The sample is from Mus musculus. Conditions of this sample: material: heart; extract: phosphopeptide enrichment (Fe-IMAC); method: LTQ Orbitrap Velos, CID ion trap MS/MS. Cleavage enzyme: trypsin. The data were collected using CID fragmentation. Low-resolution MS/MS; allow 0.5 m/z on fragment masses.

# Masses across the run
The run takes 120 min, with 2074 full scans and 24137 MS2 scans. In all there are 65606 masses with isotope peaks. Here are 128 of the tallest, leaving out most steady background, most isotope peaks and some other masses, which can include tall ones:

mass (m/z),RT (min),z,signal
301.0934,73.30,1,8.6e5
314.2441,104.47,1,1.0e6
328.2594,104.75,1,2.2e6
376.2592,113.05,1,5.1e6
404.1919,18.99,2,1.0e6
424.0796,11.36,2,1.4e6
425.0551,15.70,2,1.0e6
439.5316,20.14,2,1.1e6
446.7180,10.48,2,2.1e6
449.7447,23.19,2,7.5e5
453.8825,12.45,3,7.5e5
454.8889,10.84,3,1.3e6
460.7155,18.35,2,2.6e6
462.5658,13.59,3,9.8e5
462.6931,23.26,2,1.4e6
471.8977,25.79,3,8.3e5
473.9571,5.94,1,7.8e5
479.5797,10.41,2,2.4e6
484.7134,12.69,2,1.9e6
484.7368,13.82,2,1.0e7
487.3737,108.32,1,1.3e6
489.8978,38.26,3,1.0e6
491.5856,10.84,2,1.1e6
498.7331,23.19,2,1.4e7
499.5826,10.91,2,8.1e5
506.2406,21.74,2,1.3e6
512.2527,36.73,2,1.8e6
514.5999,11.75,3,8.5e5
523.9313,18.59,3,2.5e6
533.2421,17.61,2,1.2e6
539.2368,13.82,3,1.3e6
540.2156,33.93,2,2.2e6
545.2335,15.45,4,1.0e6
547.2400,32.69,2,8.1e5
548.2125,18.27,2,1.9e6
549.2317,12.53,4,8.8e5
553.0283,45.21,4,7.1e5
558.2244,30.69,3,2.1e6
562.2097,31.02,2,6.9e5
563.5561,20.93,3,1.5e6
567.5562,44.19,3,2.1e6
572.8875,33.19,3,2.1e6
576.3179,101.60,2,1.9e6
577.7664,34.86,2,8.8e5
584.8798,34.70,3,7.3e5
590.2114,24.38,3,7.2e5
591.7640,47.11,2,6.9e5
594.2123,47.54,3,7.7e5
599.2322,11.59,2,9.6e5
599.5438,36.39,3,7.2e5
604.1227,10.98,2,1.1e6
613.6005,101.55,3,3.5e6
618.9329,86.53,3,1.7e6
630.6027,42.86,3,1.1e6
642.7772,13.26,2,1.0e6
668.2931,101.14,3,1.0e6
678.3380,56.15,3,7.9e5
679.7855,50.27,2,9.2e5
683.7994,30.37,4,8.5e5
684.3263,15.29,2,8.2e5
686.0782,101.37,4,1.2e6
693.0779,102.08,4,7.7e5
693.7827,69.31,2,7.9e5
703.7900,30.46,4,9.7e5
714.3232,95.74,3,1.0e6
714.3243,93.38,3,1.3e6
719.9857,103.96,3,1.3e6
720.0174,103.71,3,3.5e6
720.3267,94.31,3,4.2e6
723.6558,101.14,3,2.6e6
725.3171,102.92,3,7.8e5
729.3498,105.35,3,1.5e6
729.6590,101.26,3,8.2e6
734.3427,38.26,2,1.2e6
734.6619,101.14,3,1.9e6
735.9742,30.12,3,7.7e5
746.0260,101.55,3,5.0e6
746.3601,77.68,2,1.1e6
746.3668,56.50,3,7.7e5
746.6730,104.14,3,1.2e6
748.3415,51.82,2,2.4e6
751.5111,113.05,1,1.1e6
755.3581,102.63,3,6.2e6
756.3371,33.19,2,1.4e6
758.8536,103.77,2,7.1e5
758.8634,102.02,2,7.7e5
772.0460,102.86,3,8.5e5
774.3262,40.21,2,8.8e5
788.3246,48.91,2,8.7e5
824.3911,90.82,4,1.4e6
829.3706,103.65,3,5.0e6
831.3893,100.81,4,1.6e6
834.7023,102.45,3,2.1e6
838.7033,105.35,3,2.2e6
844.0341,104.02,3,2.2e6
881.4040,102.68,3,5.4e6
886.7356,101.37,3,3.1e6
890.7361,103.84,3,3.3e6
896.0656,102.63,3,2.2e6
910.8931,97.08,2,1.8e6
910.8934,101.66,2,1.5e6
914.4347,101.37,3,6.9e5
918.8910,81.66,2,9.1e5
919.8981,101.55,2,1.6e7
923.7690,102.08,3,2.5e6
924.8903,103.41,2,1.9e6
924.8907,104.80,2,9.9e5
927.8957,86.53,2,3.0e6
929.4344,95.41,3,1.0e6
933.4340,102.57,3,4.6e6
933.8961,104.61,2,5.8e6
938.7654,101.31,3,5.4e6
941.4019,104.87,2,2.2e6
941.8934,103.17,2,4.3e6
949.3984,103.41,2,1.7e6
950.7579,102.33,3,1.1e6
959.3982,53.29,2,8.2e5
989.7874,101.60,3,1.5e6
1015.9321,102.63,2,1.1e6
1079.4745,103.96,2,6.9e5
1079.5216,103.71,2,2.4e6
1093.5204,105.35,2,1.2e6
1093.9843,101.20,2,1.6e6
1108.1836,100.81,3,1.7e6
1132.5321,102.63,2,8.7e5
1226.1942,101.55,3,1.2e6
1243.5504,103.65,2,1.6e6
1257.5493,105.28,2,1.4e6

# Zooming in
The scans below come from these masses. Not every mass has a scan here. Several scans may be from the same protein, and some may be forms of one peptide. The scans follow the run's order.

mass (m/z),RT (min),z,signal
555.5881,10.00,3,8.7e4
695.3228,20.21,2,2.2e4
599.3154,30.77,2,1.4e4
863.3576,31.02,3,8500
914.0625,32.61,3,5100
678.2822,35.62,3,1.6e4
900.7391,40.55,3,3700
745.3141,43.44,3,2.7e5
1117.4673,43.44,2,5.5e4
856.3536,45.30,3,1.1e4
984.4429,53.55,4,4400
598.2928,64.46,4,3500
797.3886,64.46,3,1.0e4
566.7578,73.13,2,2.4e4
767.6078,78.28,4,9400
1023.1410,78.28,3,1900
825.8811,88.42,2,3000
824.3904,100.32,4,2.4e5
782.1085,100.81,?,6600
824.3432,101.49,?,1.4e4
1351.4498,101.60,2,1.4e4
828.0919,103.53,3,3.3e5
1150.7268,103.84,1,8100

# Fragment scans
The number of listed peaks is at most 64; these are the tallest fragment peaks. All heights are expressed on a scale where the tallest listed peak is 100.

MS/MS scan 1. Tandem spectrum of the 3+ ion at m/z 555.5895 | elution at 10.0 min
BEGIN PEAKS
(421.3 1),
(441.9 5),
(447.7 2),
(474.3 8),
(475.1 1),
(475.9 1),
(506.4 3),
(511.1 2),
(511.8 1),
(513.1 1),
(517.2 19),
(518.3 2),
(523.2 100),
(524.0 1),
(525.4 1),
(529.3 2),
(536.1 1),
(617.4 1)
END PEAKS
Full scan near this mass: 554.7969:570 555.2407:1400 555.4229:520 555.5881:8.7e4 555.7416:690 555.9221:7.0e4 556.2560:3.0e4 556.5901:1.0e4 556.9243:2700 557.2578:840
Explained peaks:
m/z 474.3: y11(3+)
m/z 441.9: y11-98(3+)
m/z 523.2: prec-98(3+)
Best match: [Acetyl]-SDKRQS[Phospho]SHVQSQR
Confidence: 0.50
Competing matches: [Acetyl]-S[Phospho]DKRQSSHVQSQR [0.20]; [Acetyl]-SDKRQSS[Phospho]HVQSQR [0.15]
Localization is not certain.
Source protein: Stomatin (Stom, P54116)

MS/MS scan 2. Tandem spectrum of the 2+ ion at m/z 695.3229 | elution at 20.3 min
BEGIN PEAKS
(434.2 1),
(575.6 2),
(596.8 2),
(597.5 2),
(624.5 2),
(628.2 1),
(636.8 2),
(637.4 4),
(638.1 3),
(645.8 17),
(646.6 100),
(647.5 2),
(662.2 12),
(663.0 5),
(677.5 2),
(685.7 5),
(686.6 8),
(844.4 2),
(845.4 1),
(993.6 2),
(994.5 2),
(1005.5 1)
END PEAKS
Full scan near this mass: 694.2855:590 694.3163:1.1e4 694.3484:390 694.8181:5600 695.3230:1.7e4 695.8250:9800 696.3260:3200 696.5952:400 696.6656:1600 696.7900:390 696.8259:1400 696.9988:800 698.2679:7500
Explained peaks:
m/z 844.4: y7
m/z 1005.5: b10
m/z 434.2: y4-98
m/z 646.6: prec-98(2+)
m/z 686.6: prec-18(2+)
m/z 845.4: y7 isotope
Best match: AATTSNPSKFS[Phospho]AK
Confidence: 0.80
Competing matches: AATTSNPS[Phospho]KFSAK [0.05]
Localization is not certain.
Source protein: Cysteine and glycine-rich protein 3 (Csrp3, P50462)

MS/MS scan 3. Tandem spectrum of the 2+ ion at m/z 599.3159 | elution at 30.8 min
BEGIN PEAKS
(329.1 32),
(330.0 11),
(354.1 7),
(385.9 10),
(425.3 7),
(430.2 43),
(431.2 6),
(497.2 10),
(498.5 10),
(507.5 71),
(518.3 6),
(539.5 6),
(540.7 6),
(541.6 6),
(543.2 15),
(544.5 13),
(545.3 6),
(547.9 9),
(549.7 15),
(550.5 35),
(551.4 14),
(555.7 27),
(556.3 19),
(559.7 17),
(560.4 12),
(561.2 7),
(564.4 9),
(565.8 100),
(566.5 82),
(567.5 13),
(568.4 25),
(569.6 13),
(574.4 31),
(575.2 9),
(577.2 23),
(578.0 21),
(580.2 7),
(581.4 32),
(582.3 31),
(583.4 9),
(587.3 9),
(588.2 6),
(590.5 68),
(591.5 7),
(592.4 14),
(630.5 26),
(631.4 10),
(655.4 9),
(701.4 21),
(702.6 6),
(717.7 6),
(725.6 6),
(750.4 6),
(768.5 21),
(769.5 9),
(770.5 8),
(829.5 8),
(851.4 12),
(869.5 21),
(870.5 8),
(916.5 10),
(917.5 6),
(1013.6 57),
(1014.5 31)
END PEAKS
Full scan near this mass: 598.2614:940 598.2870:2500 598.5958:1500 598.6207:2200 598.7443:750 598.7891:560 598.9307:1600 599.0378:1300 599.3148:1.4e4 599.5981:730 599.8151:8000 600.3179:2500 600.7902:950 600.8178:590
Explained peaks:
m/z 329.1: y3 +PGR
m/z 430.2: y4 +T
m/z 543.2: y5 +L
m/z 630.5: y6 +S
m/z 701.4: y7 +A
m/z 829.5: y8 +Q
m/z 916.5: y9 +S
m/z 1013.6: y10 +P
m/z 507.5: y10(2+)
m/z 497.2: b5
m/z 568.4: b6 +A
m/z 655.4: b7 +S
m/z 768.5: b8 +L
m/z 869.5: b9 +T
m/z 750.4: b8-18
m/z 851.4: b9-18
m/z 590.5: prec-18(2+)
m/z 431.2: y4 isotope
m/z 569.6: b6 isotope
m/z 631.4: y6 isotope
m/z 702.6: y7 isotope
m/z 769.5: b8 isotope
m/z 870.5: b9 isotope
m/z 917.5: y9 isotope
m/z 1014.5: y10 isotope
Best match: SPPSQASLTPGR
Confidence: 0.99
Source protein: Microtubule-associated protein tau (Mapt, P10637)

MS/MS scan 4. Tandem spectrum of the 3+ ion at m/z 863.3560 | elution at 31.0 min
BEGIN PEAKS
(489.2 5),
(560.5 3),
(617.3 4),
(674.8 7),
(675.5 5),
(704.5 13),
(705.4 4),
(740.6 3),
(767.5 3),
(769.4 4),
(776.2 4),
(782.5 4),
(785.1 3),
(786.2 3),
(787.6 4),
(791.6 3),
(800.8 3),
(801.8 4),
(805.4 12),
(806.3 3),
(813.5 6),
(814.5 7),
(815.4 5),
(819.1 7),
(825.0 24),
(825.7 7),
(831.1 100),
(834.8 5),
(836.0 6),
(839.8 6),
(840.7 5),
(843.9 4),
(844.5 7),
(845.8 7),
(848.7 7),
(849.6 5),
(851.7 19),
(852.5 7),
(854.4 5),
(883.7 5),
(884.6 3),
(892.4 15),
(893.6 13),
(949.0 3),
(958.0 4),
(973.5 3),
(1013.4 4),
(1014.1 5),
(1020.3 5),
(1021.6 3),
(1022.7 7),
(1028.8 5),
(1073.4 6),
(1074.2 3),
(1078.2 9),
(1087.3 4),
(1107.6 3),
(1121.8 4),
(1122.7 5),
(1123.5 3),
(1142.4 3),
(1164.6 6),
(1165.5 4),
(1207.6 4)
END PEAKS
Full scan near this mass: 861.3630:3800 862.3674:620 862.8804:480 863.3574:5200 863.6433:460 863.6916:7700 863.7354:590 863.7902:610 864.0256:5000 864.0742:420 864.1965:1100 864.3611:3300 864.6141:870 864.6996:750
Explained peaks:
m/z 617.3: y6
m/z 704.5: y7 +S
m/z 805.4: y8 +T
m/z 892.4: y9 +S
m/z 1107.6: y11 +SQ
m/z 1164.6: y12 +G
m/z 958.0: y18(2+)
m/z 973.5: y19-98(2+)
m/z 1142.4: b10-98
m/z 831.1: prec-98(3+)
m/z 705.4: y7 isotope
m/z 806.3: y8 isotope
m/z 1165.5: y12 isotope
Best match: ANC[Carbamidomethyl]AQEENRS[Phospho]PSGSQSTSGAWGAR
Confidence: 0.90
Competing matches: ANC[Carbamidomethyl]AQEENRSPS[Phospho]GSQSTSGAWGAR [0.05]
Localization is not certain.
Source protein: Cardiac-enriched FHL2-interacting protein (CEFIP, D3Z1D3)

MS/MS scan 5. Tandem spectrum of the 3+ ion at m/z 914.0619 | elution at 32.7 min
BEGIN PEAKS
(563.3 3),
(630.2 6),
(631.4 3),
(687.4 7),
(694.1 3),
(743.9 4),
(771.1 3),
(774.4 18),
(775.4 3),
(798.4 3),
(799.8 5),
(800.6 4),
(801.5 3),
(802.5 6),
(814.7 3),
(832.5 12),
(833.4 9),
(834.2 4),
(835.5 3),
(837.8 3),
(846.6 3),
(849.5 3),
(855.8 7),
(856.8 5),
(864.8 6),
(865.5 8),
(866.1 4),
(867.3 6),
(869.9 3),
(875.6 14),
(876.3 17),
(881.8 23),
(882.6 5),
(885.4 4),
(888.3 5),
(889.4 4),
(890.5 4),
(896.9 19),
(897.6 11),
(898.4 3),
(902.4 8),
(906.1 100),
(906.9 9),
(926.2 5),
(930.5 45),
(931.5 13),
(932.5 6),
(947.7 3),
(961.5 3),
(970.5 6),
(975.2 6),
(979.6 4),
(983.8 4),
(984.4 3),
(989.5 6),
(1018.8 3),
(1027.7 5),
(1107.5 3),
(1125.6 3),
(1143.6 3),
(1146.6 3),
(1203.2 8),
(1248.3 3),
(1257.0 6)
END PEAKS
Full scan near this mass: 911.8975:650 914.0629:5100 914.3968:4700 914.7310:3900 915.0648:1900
Explained peaks:
m/z 687.4: y9
m/z 774.4: y10 +S
m/z 989.5: y13 +GSA
m/z 1143.6: y15 +PG
m/z 906.1: y26(2+)
m/z 970.5: y27(2+) +E
m/z 930.5: b8
m/z 876.3: b21(2+)
m/z 1125.6: y15-18
m/z 832.5: b8-98
m/z 902.4: a8
m/z 881.8: prec-98(3+)
m/z 775.4: y10 isotope
m/z 931.5: b8 isotope
Best match: ARTSS[Phospho]FAEPGGGGGGGGGGPGGSASGPGGTGGGK
Confidence: 0.40
Competing matches: ARTS[Phospho]SFAEPGGGGGGGGGGPGGSASGPGGTGGGK [0.35]; ART[Phospho]SSFAEPGGGGGGGGGGPGGSASGPGGTGGGK [0.15]
Localization is not certain.
Source protein: Glycogen synthase kinase-3 alpha (Gsk3a, Q2NL51)

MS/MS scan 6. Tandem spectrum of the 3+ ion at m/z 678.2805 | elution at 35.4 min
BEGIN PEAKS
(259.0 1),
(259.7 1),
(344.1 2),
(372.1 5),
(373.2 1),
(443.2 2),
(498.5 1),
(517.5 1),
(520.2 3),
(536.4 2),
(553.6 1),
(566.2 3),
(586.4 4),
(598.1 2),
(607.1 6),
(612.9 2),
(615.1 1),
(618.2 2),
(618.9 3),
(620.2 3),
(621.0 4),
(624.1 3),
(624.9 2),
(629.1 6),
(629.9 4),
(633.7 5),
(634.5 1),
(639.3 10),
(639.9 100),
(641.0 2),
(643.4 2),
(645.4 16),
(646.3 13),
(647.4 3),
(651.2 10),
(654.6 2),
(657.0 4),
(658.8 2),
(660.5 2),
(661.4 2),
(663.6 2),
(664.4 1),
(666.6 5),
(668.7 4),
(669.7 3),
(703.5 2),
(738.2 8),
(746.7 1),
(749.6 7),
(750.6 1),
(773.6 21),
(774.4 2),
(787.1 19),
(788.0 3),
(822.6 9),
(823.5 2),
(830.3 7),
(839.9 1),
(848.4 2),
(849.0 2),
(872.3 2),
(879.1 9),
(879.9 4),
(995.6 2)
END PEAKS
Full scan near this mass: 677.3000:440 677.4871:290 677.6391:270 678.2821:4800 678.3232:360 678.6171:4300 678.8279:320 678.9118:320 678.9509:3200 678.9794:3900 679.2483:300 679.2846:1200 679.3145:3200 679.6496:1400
Explained peaks:
m/z 703.5: y12(2+)
m/z 787.1: y13(2+) +S[Phospho]
m/z 879.1: y15(2+) +LA
m/z 738.2: y13-98(2+)
m/z 645.4: b6-98
m/z 661.4: b12-98(2+)
m/z 773.6: y14-98(2+) or b14-98(2+)
m/z 822.6: y14(2+) or b14(2+)
Best match: EM[Oxidation]LAS[Phospho]DDEEESSPKIEK
Confidence: 0.45
Competing matches: EM[Oxidation]LASDDEEESS[Phospho]PKIEK [0.30]; EM[Oxidation]LASDDEEES[Phospho]SPKIEK [0.15]
Localization is not certain.
Source protein: Nexilin (Nexn, Q7TPW1)

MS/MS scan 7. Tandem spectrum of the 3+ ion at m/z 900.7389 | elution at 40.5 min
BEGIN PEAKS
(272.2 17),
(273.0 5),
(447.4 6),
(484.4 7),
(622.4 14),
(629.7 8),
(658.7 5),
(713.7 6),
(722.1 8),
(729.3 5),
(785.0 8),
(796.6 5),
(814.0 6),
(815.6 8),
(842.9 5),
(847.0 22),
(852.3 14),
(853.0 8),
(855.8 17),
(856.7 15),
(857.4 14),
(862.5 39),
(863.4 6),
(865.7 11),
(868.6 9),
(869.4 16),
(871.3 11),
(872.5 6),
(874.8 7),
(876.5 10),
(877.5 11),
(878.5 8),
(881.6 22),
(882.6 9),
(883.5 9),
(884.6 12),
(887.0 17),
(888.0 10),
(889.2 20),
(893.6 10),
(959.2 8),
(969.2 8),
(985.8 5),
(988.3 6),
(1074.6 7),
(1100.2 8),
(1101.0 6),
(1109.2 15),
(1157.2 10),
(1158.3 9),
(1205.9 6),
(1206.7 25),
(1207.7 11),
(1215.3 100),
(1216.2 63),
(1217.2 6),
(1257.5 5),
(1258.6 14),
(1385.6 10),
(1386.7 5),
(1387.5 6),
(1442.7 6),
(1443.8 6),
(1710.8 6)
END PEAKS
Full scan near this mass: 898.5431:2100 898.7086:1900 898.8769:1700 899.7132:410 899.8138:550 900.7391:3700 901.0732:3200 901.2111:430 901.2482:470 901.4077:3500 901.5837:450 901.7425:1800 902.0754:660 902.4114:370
Explained peaks:
m/z 272.2: y2 +PR
m/z 484.4: y4 +PD
m/z 796.6: y7 +PNT
m/z 893.6: y8 +P
m/z 447.4: y8(2+)
m/z 1074.6: y9 +T[Phospho]
m/z 1258.6: y11 +PS
m/z 658.7: y12(2+) +G
m/z 887.0: y17(2+)
m/z 1257.5: b13
m/z 1385.6: b14 +Q
m/z 1442.7: b15 +G
m/z 814.0: b17(2+) +PS
m/z 1215.3: b24(2+)
m/z 876.5: y8-17
m/z 959.2: y19-98(2+)
m/z 855.8: b18-98(2+)
m/z 629.7: b13(2+) or y11(2+)
m/z 1100.2: b22-18(2+) or y21-17(2+)
m/z 868.6: prec-98(3+)
m/z 1386.7: b14 isotope
Best match: GRVDGSNLEGGSQQGPST[Phospho]PPNTPDPR
Confidence: 0.80
Competing matches: GRVDGSNLEGGSQQGPS[Phospho]TPPNTPDPR [0.10]
Localization is not certain.
Source protein: Myozenin-2 (Myoz2, Q9JJW5)

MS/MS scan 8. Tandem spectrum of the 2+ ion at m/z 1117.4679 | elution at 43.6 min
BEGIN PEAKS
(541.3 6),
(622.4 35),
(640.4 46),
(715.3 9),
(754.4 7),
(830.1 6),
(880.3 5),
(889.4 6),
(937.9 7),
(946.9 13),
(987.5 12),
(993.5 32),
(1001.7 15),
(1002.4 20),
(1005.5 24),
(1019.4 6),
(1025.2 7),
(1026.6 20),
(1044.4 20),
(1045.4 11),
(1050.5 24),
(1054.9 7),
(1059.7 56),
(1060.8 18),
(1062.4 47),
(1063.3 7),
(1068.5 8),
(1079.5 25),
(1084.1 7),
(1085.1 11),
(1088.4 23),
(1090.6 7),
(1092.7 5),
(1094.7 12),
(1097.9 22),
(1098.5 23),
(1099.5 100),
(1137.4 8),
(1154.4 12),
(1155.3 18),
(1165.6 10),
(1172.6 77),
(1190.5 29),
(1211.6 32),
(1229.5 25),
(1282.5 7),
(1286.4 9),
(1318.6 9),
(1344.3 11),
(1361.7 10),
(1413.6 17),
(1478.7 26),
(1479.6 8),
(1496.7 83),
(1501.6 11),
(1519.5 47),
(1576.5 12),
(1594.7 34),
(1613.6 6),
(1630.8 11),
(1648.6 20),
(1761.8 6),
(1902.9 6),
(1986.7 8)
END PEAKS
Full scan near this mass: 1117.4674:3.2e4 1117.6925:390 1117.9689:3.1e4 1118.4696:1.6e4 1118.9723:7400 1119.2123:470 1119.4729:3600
Explained peaks:
m/z 640.4: y6
m/z 1005.5: y9 +PST[Phospho]
m/z 1062.4: y10 +G
m/z 1190.5: y11 +Q
m/z 1318.6: y12 +Q
m/z 1519.5: y15 +GGS
m/z 1648.6: y16 +E
m/z 1761.8: y17 +L
m/z 715.3: b7
m/z 1172.6: b12
m/z 1229.5: b13 +G
m/z 1413.6: b15 +PS
m/z 1594.7: b16 +T[Phospho]
m/z 1902.9: b19 +PPN
m/z 1092.7: y11-98
m/z 1501.6: y15-18
m/z 754.4: b8-18
m/z 1026.6: b11-18
m/z 1211.6: b13-18
m/z 1496.7: b16-98
m/z 1044.4: b11 or y10-18
m/z 1063.3: y10 isotope
Best match: VDGSNLEGGSQQGPST[Phospho]PPNTPD
Confidence: 0.85
Competing matches: VDGSNLEGGSQQGPS[Phospho]TPPNTPD [0.05]
Localization is not certain.
Source protein: Myozenin-2 (Myoz2, Q9JJW5)

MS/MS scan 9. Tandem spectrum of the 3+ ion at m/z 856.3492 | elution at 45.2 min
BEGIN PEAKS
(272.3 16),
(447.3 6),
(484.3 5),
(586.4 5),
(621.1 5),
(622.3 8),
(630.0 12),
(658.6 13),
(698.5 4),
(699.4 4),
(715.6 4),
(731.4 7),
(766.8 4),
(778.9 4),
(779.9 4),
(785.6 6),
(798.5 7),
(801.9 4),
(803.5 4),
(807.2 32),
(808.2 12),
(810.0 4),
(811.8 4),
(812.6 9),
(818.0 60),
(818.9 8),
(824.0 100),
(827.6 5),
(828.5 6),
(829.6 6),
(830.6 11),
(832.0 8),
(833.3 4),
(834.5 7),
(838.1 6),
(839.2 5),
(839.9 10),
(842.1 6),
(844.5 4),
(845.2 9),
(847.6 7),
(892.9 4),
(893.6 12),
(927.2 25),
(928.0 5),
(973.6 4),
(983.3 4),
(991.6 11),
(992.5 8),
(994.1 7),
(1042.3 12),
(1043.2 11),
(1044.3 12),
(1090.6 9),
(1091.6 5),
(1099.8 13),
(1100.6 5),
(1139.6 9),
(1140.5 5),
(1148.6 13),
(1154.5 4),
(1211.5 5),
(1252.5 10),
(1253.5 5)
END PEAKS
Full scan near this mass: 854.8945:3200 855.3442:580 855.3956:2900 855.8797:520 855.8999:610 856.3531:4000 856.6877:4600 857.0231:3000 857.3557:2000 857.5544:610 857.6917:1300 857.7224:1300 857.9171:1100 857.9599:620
Explained peaks:
m/z 484.3: y4
m/z 699.4: y6 +NT
m/z 893.6: y8 +PP
m/z 630.0: y11(2+) +PST[Phospho]
m/z 658.6: y12(2+) +G
m/z 927.2: y17(2+)
m/z 991.6: y18(2+) +E
m/z 586.4: b6
m/z 715.6: b7 +E
m/z 1252.5: b12
m/z 812.6: b9-17
m/z 1211.5: b13-98
m/z 1042.3: b21-98(2+)
m/z 272.3: y2 or b3
m/z 1099.8: b22-98(2+) or y21-98(2+)
m/z 1139.6: b22-18(2+) or y21-18(2+)
m/z 1148.6: y21(2+) or b22(2+)
m/z 824.0: prec-98(3+)
m/z 1253.5: b12 isotope
Best match: VDGSNLEGGS[Phospho]QQGPST[Phospho]PPNTPDPR
Confidence: 0.45
Competing matches: VDGSNLEGGS[Phospho]QQGPS[Phospho]TPPNTPDPR [0.35]; other [0.20]
Localization is not certain.
Source protein: Myozenin-2 (Myoz2, Q9JJW5)

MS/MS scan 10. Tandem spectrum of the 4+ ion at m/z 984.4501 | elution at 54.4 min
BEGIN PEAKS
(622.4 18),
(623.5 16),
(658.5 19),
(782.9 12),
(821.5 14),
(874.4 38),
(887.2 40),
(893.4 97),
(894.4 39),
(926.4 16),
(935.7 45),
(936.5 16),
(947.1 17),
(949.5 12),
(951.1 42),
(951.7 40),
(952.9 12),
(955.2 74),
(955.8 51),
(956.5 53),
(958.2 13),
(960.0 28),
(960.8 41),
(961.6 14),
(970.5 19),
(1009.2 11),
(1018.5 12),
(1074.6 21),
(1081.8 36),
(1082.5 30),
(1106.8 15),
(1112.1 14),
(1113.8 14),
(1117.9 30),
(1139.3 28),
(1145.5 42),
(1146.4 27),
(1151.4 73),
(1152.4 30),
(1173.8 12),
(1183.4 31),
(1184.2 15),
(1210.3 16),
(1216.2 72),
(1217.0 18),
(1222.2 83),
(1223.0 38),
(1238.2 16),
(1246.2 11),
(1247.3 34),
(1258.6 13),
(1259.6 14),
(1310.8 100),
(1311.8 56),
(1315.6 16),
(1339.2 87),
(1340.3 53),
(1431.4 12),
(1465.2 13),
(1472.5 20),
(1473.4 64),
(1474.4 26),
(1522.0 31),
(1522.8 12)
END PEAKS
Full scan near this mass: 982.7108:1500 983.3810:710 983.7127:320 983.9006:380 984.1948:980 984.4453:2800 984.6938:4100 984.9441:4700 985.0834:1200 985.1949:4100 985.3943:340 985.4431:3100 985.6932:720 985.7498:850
Explained peaks:
m/z 893.4: y8
m/z 1074.6: y9 +T[Phospho]
m/z 1258.6: y11 +PS
m/z 1315.6: y12 +G
m/z 658.5: y12(2+)
m/z 951.7: y18(2+)
m/z 960.8: b18(2+)
m/z 1082.5: b20(2+) +LE
m/z 1139.3: b22(2+) +GG
m/z 1310.8: b25(2+) +SQQ
m/z 874.4: b25(3+)
m/z 1339.2: b26(2+) +G
m/z 1431.4: b28(2+) +PS
m/z 1522.0: b29(2+) +T[Phospho]
m/z 1151.4: b33(3+)
m/z 1173.8: b23-18(2+)
m/z 960.0: prec-98(4+)
m/z 894.4: y8 isotope
Best match: AQINHNIAMQNGRVDGSNLEGGSQQGPST[Phospho]PPNTPDPR
Confidence: 0.70
Competing matches: AQINHNIAMQNGRVDGSNLEGGSQQGPS[Phospho]TPPNTPDPR [0.15]; AQINHNIAMQNGRVDGSNLEGGSQQGPSTPPNT[Phospho]PDPR [0.05]
Localization is not certain.
Source protein: Myozenin-2 (Myoz2, Q9JJW5)

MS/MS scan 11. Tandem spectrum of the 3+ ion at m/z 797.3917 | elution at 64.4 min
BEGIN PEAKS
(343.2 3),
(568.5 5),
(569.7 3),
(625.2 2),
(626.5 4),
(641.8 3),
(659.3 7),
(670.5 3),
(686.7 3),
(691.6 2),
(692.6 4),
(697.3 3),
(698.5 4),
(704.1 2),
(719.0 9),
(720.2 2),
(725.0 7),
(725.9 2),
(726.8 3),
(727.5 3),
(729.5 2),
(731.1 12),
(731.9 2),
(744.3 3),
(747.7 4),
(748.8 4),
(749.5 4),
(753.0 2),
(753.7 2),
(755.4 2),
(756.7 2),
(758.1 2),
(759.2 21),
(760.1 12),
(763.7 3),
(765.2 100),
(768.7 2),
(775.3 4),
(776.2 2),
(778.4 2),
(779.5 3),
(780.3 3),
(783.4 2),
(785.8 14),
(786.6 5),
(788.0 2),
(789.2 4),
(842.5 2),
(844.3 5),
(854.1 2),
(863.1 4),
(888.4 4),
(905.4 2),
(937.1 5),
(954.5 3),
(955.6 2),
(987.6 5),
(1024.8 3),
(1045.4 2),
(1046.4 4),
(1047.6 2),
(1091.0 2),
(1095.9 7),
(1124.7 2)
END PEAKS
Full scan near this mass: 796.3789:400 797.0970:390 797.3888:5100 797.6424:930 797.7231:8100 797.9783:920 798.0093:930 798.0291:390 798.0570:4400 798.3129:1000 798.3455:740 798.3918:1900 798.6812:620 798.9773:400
Explained peaks:
m/z 343.2: y3 +PAR
m/z 719.0: y12(2+)
m/z 937.1: y16(2+)
m/z 987.6: y17(2+) +T
m/z 731.1: y19(3+) +TD
m/z 954.5: b9
m/z 863.1: b16-98(2+)
m/z 765.2: prec-98(3+)
Best match: LSTDTGEHLGLQFQQS[Phospho]PKPAR
Confidence: 0.99
Source protein: Cysteine and glycine-rich protein 3 (Csrp3, P50462)

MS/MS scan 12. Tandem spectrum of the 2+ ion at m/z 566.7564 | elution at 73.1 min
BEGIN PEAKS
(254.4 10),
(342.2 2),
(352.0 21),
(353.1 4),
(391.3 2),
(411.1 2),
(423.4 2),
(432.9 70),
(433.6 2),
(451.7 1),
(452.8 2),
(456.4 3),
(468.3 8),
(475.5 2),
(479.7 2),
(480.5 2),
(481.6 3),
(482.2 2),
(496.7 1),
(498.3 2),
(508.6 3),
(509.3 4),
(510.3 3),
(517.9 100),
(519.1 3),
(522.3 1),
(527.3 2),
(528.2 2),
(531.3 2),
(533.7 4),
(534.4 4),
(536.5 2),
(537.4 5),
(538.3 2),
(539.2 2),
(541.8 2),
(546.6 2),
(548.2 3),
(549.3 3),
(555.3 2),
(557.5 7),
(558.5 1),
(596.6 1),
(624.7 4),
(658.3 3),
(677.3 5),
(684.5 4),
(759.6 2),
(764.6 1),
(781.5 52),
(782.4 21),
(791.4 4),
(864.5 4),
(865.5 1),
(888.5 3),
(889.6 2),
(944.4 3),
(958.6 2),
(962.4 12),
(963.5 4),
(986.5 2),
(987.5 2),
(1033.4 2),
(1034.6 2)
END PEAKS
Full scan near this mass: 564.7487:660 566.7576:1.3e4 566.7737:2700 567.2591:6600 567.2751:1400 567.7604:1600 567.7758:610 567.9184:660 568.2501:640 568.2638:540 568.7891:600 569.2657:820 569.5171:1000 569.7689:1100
Explained peaks:
m/z 537.4: y5
m/z 684.5: y6 +F
m/z 781.5: y7 +P
m/z 962.4: y8 +T[Phospho]
m/z 352.0: b3 +VAT[Phospho]
m/z 864.5: y8-98
m/z 944.4: y8-18
m/z 432.9: y8-98(2+)
m/z 468.3: y9-98(2+)
m/z 254.4: b3-98
m/z 498.3: b5-98
m/z 555.3: b6-98
m/z 759.6: b8-98
m/z 888.5: b9-98
m/z 517.9: prec-98(2+)
m/z 353.1: b3 isotope
m/z 538.3: y5 isotope
m/z 782.4: y7 isotope
m/z 865.5: y8-98 isotope
m/z 889.6: b9-98 isotope
m/z 963.5: y8 isotope
Best match: VAT[Phospho]PFGGFEK
Confidence: 0.99
Source protein: Myozenin-2 (Myoz2, Q9JJW5)

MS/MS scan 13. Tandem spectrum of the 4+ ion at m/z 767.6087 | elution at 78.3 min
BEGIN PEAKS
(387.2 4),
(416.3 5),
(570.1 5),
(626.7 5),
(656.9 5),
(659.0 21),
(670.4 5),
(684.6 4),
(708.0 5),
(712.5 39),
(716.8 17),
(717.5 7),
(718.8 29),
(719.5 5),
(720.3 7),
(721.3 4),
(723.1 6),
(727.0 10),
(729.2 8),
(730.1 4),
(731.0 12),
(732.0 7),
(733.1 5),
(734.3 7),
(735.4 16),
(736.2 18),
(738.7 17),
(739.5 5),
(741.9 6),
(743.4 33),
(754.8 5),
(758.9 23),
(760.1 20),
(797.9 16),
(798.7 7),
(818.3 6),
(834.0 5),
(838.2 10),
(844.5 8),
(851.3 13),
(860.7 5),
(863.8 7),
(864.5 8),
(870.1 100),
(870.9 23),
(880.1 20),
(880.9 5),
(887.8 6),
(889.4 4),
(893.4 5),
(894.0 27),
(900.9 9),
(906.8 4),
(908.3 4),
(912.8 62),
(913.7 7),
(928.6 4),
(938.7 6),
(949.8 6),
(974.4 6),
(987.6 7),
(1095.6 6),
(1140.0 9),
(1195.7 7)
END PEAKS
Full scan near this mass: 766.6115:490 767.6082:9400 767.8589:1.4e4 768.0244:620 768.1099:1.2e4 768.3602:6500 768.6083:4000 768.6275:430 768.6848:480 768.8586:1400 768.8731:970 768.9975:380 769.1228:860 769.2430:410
Against scan 11, the neutral mass is about 677.25 Da heavier. The peaks in common include scan 11's y12(2+), y17(2+) and y19(3+).
Explained peaks:
m/z 735.4: y6
m/z 718.8: y12(2+)
m/z 987.6: y17(2+)
m/z 659.0: y17(3+)
m/z 1095.6: y19(2+) +TD
m/z 731.0: y19(3+)
m/z 870.1: y23(3+)
m/z 912.8: y25(3+) +GA
m/z 938.7: y17-98(2+)
m/z 743.4: prec-98(4+)
Best match: FGQGAGC[Carbamidomethyl]LSTDTGEHLGLQFQQS[Phospho]PKPAR
Confidence: 0.99
Source protein: Cysteine and glycine-rich protein 3 (Csrp3, P50462)

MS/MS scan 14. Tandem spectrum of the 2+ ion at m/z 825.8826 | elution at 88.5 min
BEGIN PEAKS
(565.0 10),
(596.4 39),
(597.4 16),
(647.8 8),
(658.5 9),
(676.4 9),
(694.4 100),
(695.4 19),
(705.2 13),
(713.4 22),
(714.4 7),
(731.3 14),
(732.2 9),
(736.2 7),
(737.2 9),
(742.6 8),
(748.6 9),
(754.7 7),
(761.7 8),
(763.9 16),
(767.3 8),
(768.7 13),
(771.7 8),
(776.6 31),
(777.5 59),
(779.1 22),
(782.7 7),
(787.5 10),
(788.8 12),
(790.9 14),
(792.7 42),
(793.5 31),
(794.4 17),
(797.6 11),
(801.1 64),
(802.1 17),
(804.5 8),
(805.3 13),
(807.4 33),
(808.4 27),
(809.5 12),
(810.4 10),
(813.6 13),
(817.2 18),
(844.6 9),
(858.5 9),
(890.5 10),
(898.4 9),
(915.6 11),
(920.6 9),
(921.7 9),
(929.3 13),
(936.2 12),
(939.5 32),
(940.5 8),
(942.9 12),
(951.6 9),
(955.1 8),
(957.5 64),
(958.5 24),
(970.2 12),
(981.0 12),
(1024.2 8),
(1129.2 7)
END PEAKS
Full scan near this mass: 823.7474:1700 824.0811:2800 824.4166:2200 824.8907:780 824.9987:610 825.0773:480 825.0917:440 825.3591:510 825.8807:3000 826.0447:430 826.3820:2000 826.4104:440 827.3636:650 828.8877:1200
Explained peaks:
m/z 694.4: y6
m/z 807.4: y7 +L
m/z 920.6: y8 +L
m/z 761.7: y14(2+)
m/z 731.3: b7
m/z 957.5: b9 +LL
m/z 596.4: y6-98
m/z 713.4: b7-18
m/z 939.5: b9-18
m/z 776.6: prec-98(2+)
m/z 817.2: prec-18(2+)
m/z 695.4: y6 isotope
m/z 714.4: b7-18 isotope
m/z 940.5: b9-18 isotope
m/z 958.5: b9 isotope
Best match: EIGVGC[Carbamidomethyl]DLLPS[Phospho]PTGR
Confidence: 0.85
Competing matches: EIGVGC[Carbamidomethyl]DLLPSPT[Phospho]GR [0.10]
Localization is not certain.
Source protein: Myocardial zonula adherens protein (Myzap, Q3UIJ9)

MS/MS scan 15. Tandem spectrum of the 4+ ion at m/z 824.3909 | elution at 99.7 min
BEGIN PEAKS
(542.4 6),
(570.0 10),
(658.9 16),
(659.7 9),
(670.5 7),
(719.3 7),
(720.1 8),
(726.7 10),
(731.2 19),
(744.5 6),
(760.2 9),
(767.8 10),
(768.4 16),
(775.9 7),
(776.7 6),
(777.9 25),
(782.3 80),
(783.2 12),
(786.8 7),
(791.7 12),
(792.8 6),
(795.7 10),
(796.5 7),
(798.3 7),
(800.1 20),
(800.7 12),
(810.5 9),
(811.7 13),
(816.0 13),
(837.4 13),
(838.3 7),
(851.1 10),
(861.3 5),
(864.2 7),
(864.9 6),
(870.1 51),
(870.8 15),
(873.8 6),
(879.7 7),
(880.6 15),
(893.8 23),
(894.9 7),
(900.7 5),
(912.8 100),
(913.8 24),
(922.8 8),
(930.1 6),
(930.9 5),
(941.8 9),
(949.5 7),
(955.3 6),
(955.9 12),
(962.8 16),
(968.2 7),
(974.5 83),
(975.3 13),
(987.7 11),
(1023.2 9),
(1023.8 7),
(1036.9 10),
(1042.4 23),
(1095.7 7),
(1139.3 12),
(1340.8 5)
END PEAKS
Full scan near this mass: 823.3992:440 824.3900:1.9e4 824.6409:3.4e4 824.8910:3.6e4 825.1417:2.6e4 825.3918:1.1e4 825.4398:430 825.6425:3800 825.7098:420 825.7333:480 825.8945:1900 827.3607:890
Relative to scan 13, this peptide measures about 227.13 Da heavier. The peaks in common include scan 13's y17(2+), y17(3+), y19(2+), y23(3+) and y25(3+).
Explained peaks:
m/z 570.0: y9(2+)
m/z 987.7: y17(2+)
m/z 658.9: y17(3+)
m/z 1095.7: y19(2+) +TD
m/z 1139.3: y20(2+) +S
m/z 851.1: y22(3+) +C[Carbamidomethyl]L
m/z 870.1: y23(3+) +G
m/z 912.8: y25(3+) +GA
m/z 955.3: y26(3+) +Q
m/z 1042.4: y29(3+) +GFG
m/z 930.1: b19(2+)
m/z 542.4: b6-18
m/z 974.5: y27(3+) or y8-17
m/z 800.1: prec-98(4+)
Best match: GIGFGQGAGC[Carbamidomethyl]LSTDTGEHLGLQFQQS[Phospho]PKPAR
Confidence: 0.60
Competing matches: GIGFGQGAGC[Carbamidomethyl]LSTDT[Phospho]GEHLGLQFQQSPKPAR [0.10]; GIGFGQGAGC[Carbamidomethyl]LS[Phospho]TDTGEHLGLQFQQSPKPAR [0.10]; GIGFGQGAGC[Carbamidomethyl]LST[Phospho]DTGEHLGLQFQQSPKPAR [0.05]; other [0.15]
Localization is not certain.
Source protein: Cysteine and glycine-rich protein 3 (Csrp3, P50462)

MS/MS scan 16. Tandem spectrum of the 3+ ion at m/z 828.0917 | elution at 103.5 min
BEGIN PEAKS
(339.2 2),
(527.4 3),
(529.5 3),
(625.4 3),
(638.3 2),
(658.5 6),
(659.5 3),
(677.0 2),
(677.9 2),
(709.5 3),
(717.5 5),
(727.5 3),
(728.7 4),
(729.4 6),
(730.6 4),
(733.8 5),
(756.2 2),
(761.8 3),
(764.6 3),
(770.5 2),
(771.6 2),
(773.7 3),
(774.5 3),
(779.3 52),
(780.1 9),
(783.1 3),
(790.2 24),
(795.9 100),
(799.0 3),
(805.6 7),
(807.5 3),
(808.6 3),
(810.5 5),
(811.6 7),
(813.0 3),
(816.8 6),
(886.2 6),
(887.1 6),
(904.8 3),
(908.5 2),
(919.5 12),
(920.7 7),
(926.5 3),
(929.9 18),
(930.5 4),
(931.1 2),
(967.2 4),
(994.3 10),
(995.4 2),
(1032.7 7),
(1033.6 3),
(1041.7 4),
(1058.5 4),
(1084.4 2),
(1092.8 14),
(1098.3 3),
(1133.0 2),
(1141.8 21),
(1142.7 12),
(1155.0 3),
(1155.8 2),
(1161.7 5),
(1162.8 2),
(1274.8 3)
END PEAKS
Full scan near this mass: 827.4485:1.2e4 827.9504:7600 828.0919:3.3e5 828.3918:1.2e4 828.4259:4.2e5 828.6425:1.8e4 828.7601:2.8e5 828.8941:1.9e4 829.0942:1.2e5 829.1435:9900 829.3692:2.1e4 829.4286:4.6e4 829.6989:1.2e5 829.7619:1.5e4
Explained peaks:
m/z 529.5: y4
m/z 658.5: y5 +E
m/z 805.6: y6 +F
m/z 919.5: y7 +N
m/z 1032.7: y8 +I
m/z 1161.7: y9 +E
m/z 1274.8: y10 +L
m/z 779.3: y13(2+) +PGK
m/z 886.2: y15(2+) +LT
m/z 929.9: y16(2+) +S
m/z 994.3: y17(2+) +E
m/z 1141.8: y19(2+) +S[Phospho]Q
m/z 625.4: b5
m/z 926.5: b8 +SLT
m/z 1041.7: b18(2+)
m/z 1098.3: b19(2+) +L
m/z 1092.8: y19-98(2+)
m/z 527.4: b5-98
m/z 727.5: b7-98
m/z 807.5: b7-18
m/z 908.5: b8-18
m/z 677.0: b13-98(2+)
m/z 795.9: prec-98(3+)
m/z 659.5: y5 isotope
m/z 920.7: y7 isotope
m/z 1033.6: y8 isotope
m/z 1162.8: y9 isotope
Best match: TVS[Phospho]QESLTPGKLEINFEQLLR
Confidence: 0.85
Competing matches: TVSQES[Phospho]LTPGKLEINFEQLLR [0.10]
Localization is not certain.
Source protein: Nexilin (Nexn, Q7TPW1)

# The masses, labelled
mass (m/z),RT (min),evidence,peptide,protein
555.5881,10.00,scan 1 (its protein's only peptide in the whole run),[Acetyl]-SDKRQS[Phospho]SHVQSQR (site uncertain),Stom (rests on one peptide)
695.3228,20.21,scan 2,AATTSNPSKFS[Phospho]AK (site uncertain),Csrp3
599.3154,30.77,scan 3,SPPSQASLTPGR,Mapt
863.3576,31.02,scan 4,ANC[Carbamidomethyl]AQEENRS[Phospho]PSGSQSTSGAWGAR (site uncertain),CEFIP
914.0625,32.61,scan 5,ARTSS[Phospho]FAEPGGGGGGGGGGPGGSASGPGGTGGGK (site uncertain),Gsk3a
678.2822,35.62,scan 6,EM[Oxidation]LAS[Phospho]DDEEESSPKIEK (site uncertain),Nexn
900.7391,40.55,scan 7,GRVDGSNLEGGSQQGPST[Phospho]PPNTPDPR (site uncertain),Myoz2
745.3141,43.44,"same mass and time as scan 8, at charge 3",VDGSNLEGGSQQGPST[Phospho]PPNTPD (site uncertain),Myoz2
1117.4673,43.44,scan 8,VDGSNLEGGSQQGPST[Phospho]PPNTPD (site uncertain),Myoz2
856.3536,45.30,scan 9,VDGSNLEGGS[Phospho]QQGPST[Phospho]PPNTPDPR (site uncertain),Myoz2
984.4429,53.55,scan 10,AQINHNIAMQNGRVDGSNLEGGSQQGPST[Phospho]PPNTPDPR (site uncertain),Myoz2
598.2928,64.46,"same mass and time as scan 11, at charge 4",LSTDTGEHLGLQFQQS[Phospho]PKPAR,Csrp3
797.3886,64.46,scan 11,LSTDTGEHLGLQFQQS[Phospho]PKPAR,Csrp3
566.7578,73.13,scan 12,VAT[Phospho]PFGGFEK,Myoz2
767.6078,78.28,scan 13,FGQGAGC[Carbamidomethyl]LSTDTGEHLGLQFQQS[Phospho]PKPAR,Csrp3
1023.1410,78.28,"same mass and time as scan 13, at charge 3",FGQGAGC[Carbamidomethyl]LSTDTGEHLGLQFQQS[Phospho]PKPAR,Csrp3
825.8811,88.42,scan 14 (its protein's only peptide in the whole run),EIGVGC[Carbamidomethyl]DLLPS[Phospho]PTGR (site uncertain),Myzap (rests on one peptide)
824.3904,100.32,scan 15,GIGFGQGAGC[Carbamidomethyl]LSTDTGEHLGLQFQQS[Phospho]PKPAR (site uncertain),Csrp3
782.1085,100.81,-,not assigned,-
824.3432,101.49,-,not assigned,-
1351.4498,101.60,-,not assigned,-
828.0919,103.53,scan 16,TVS[Phospho]QESLTPGKLEINFEQLLR (site uncertain),Nexn
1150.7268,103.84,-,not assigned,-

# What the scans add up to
- Scans 2, 11, 13 and 15: 4 peptides of Cysteine and glycine-rich protein 3 (Csrp3, P50462). These scans cover residues 70-113 of its 194 residues.
- Scans 6 and 16: 2 peptides of Nexilin (Nexn, Q7TPW1). These scans cover residues 12-28 and 294-314 of its 607 residues.
- Scans 7, 8, 9, 10 and 12: 5 peptides of Myozenin-2 (Myoz2, Q9JJW5). These scans cover residues 79-115 and 188-197 of its 264 residues.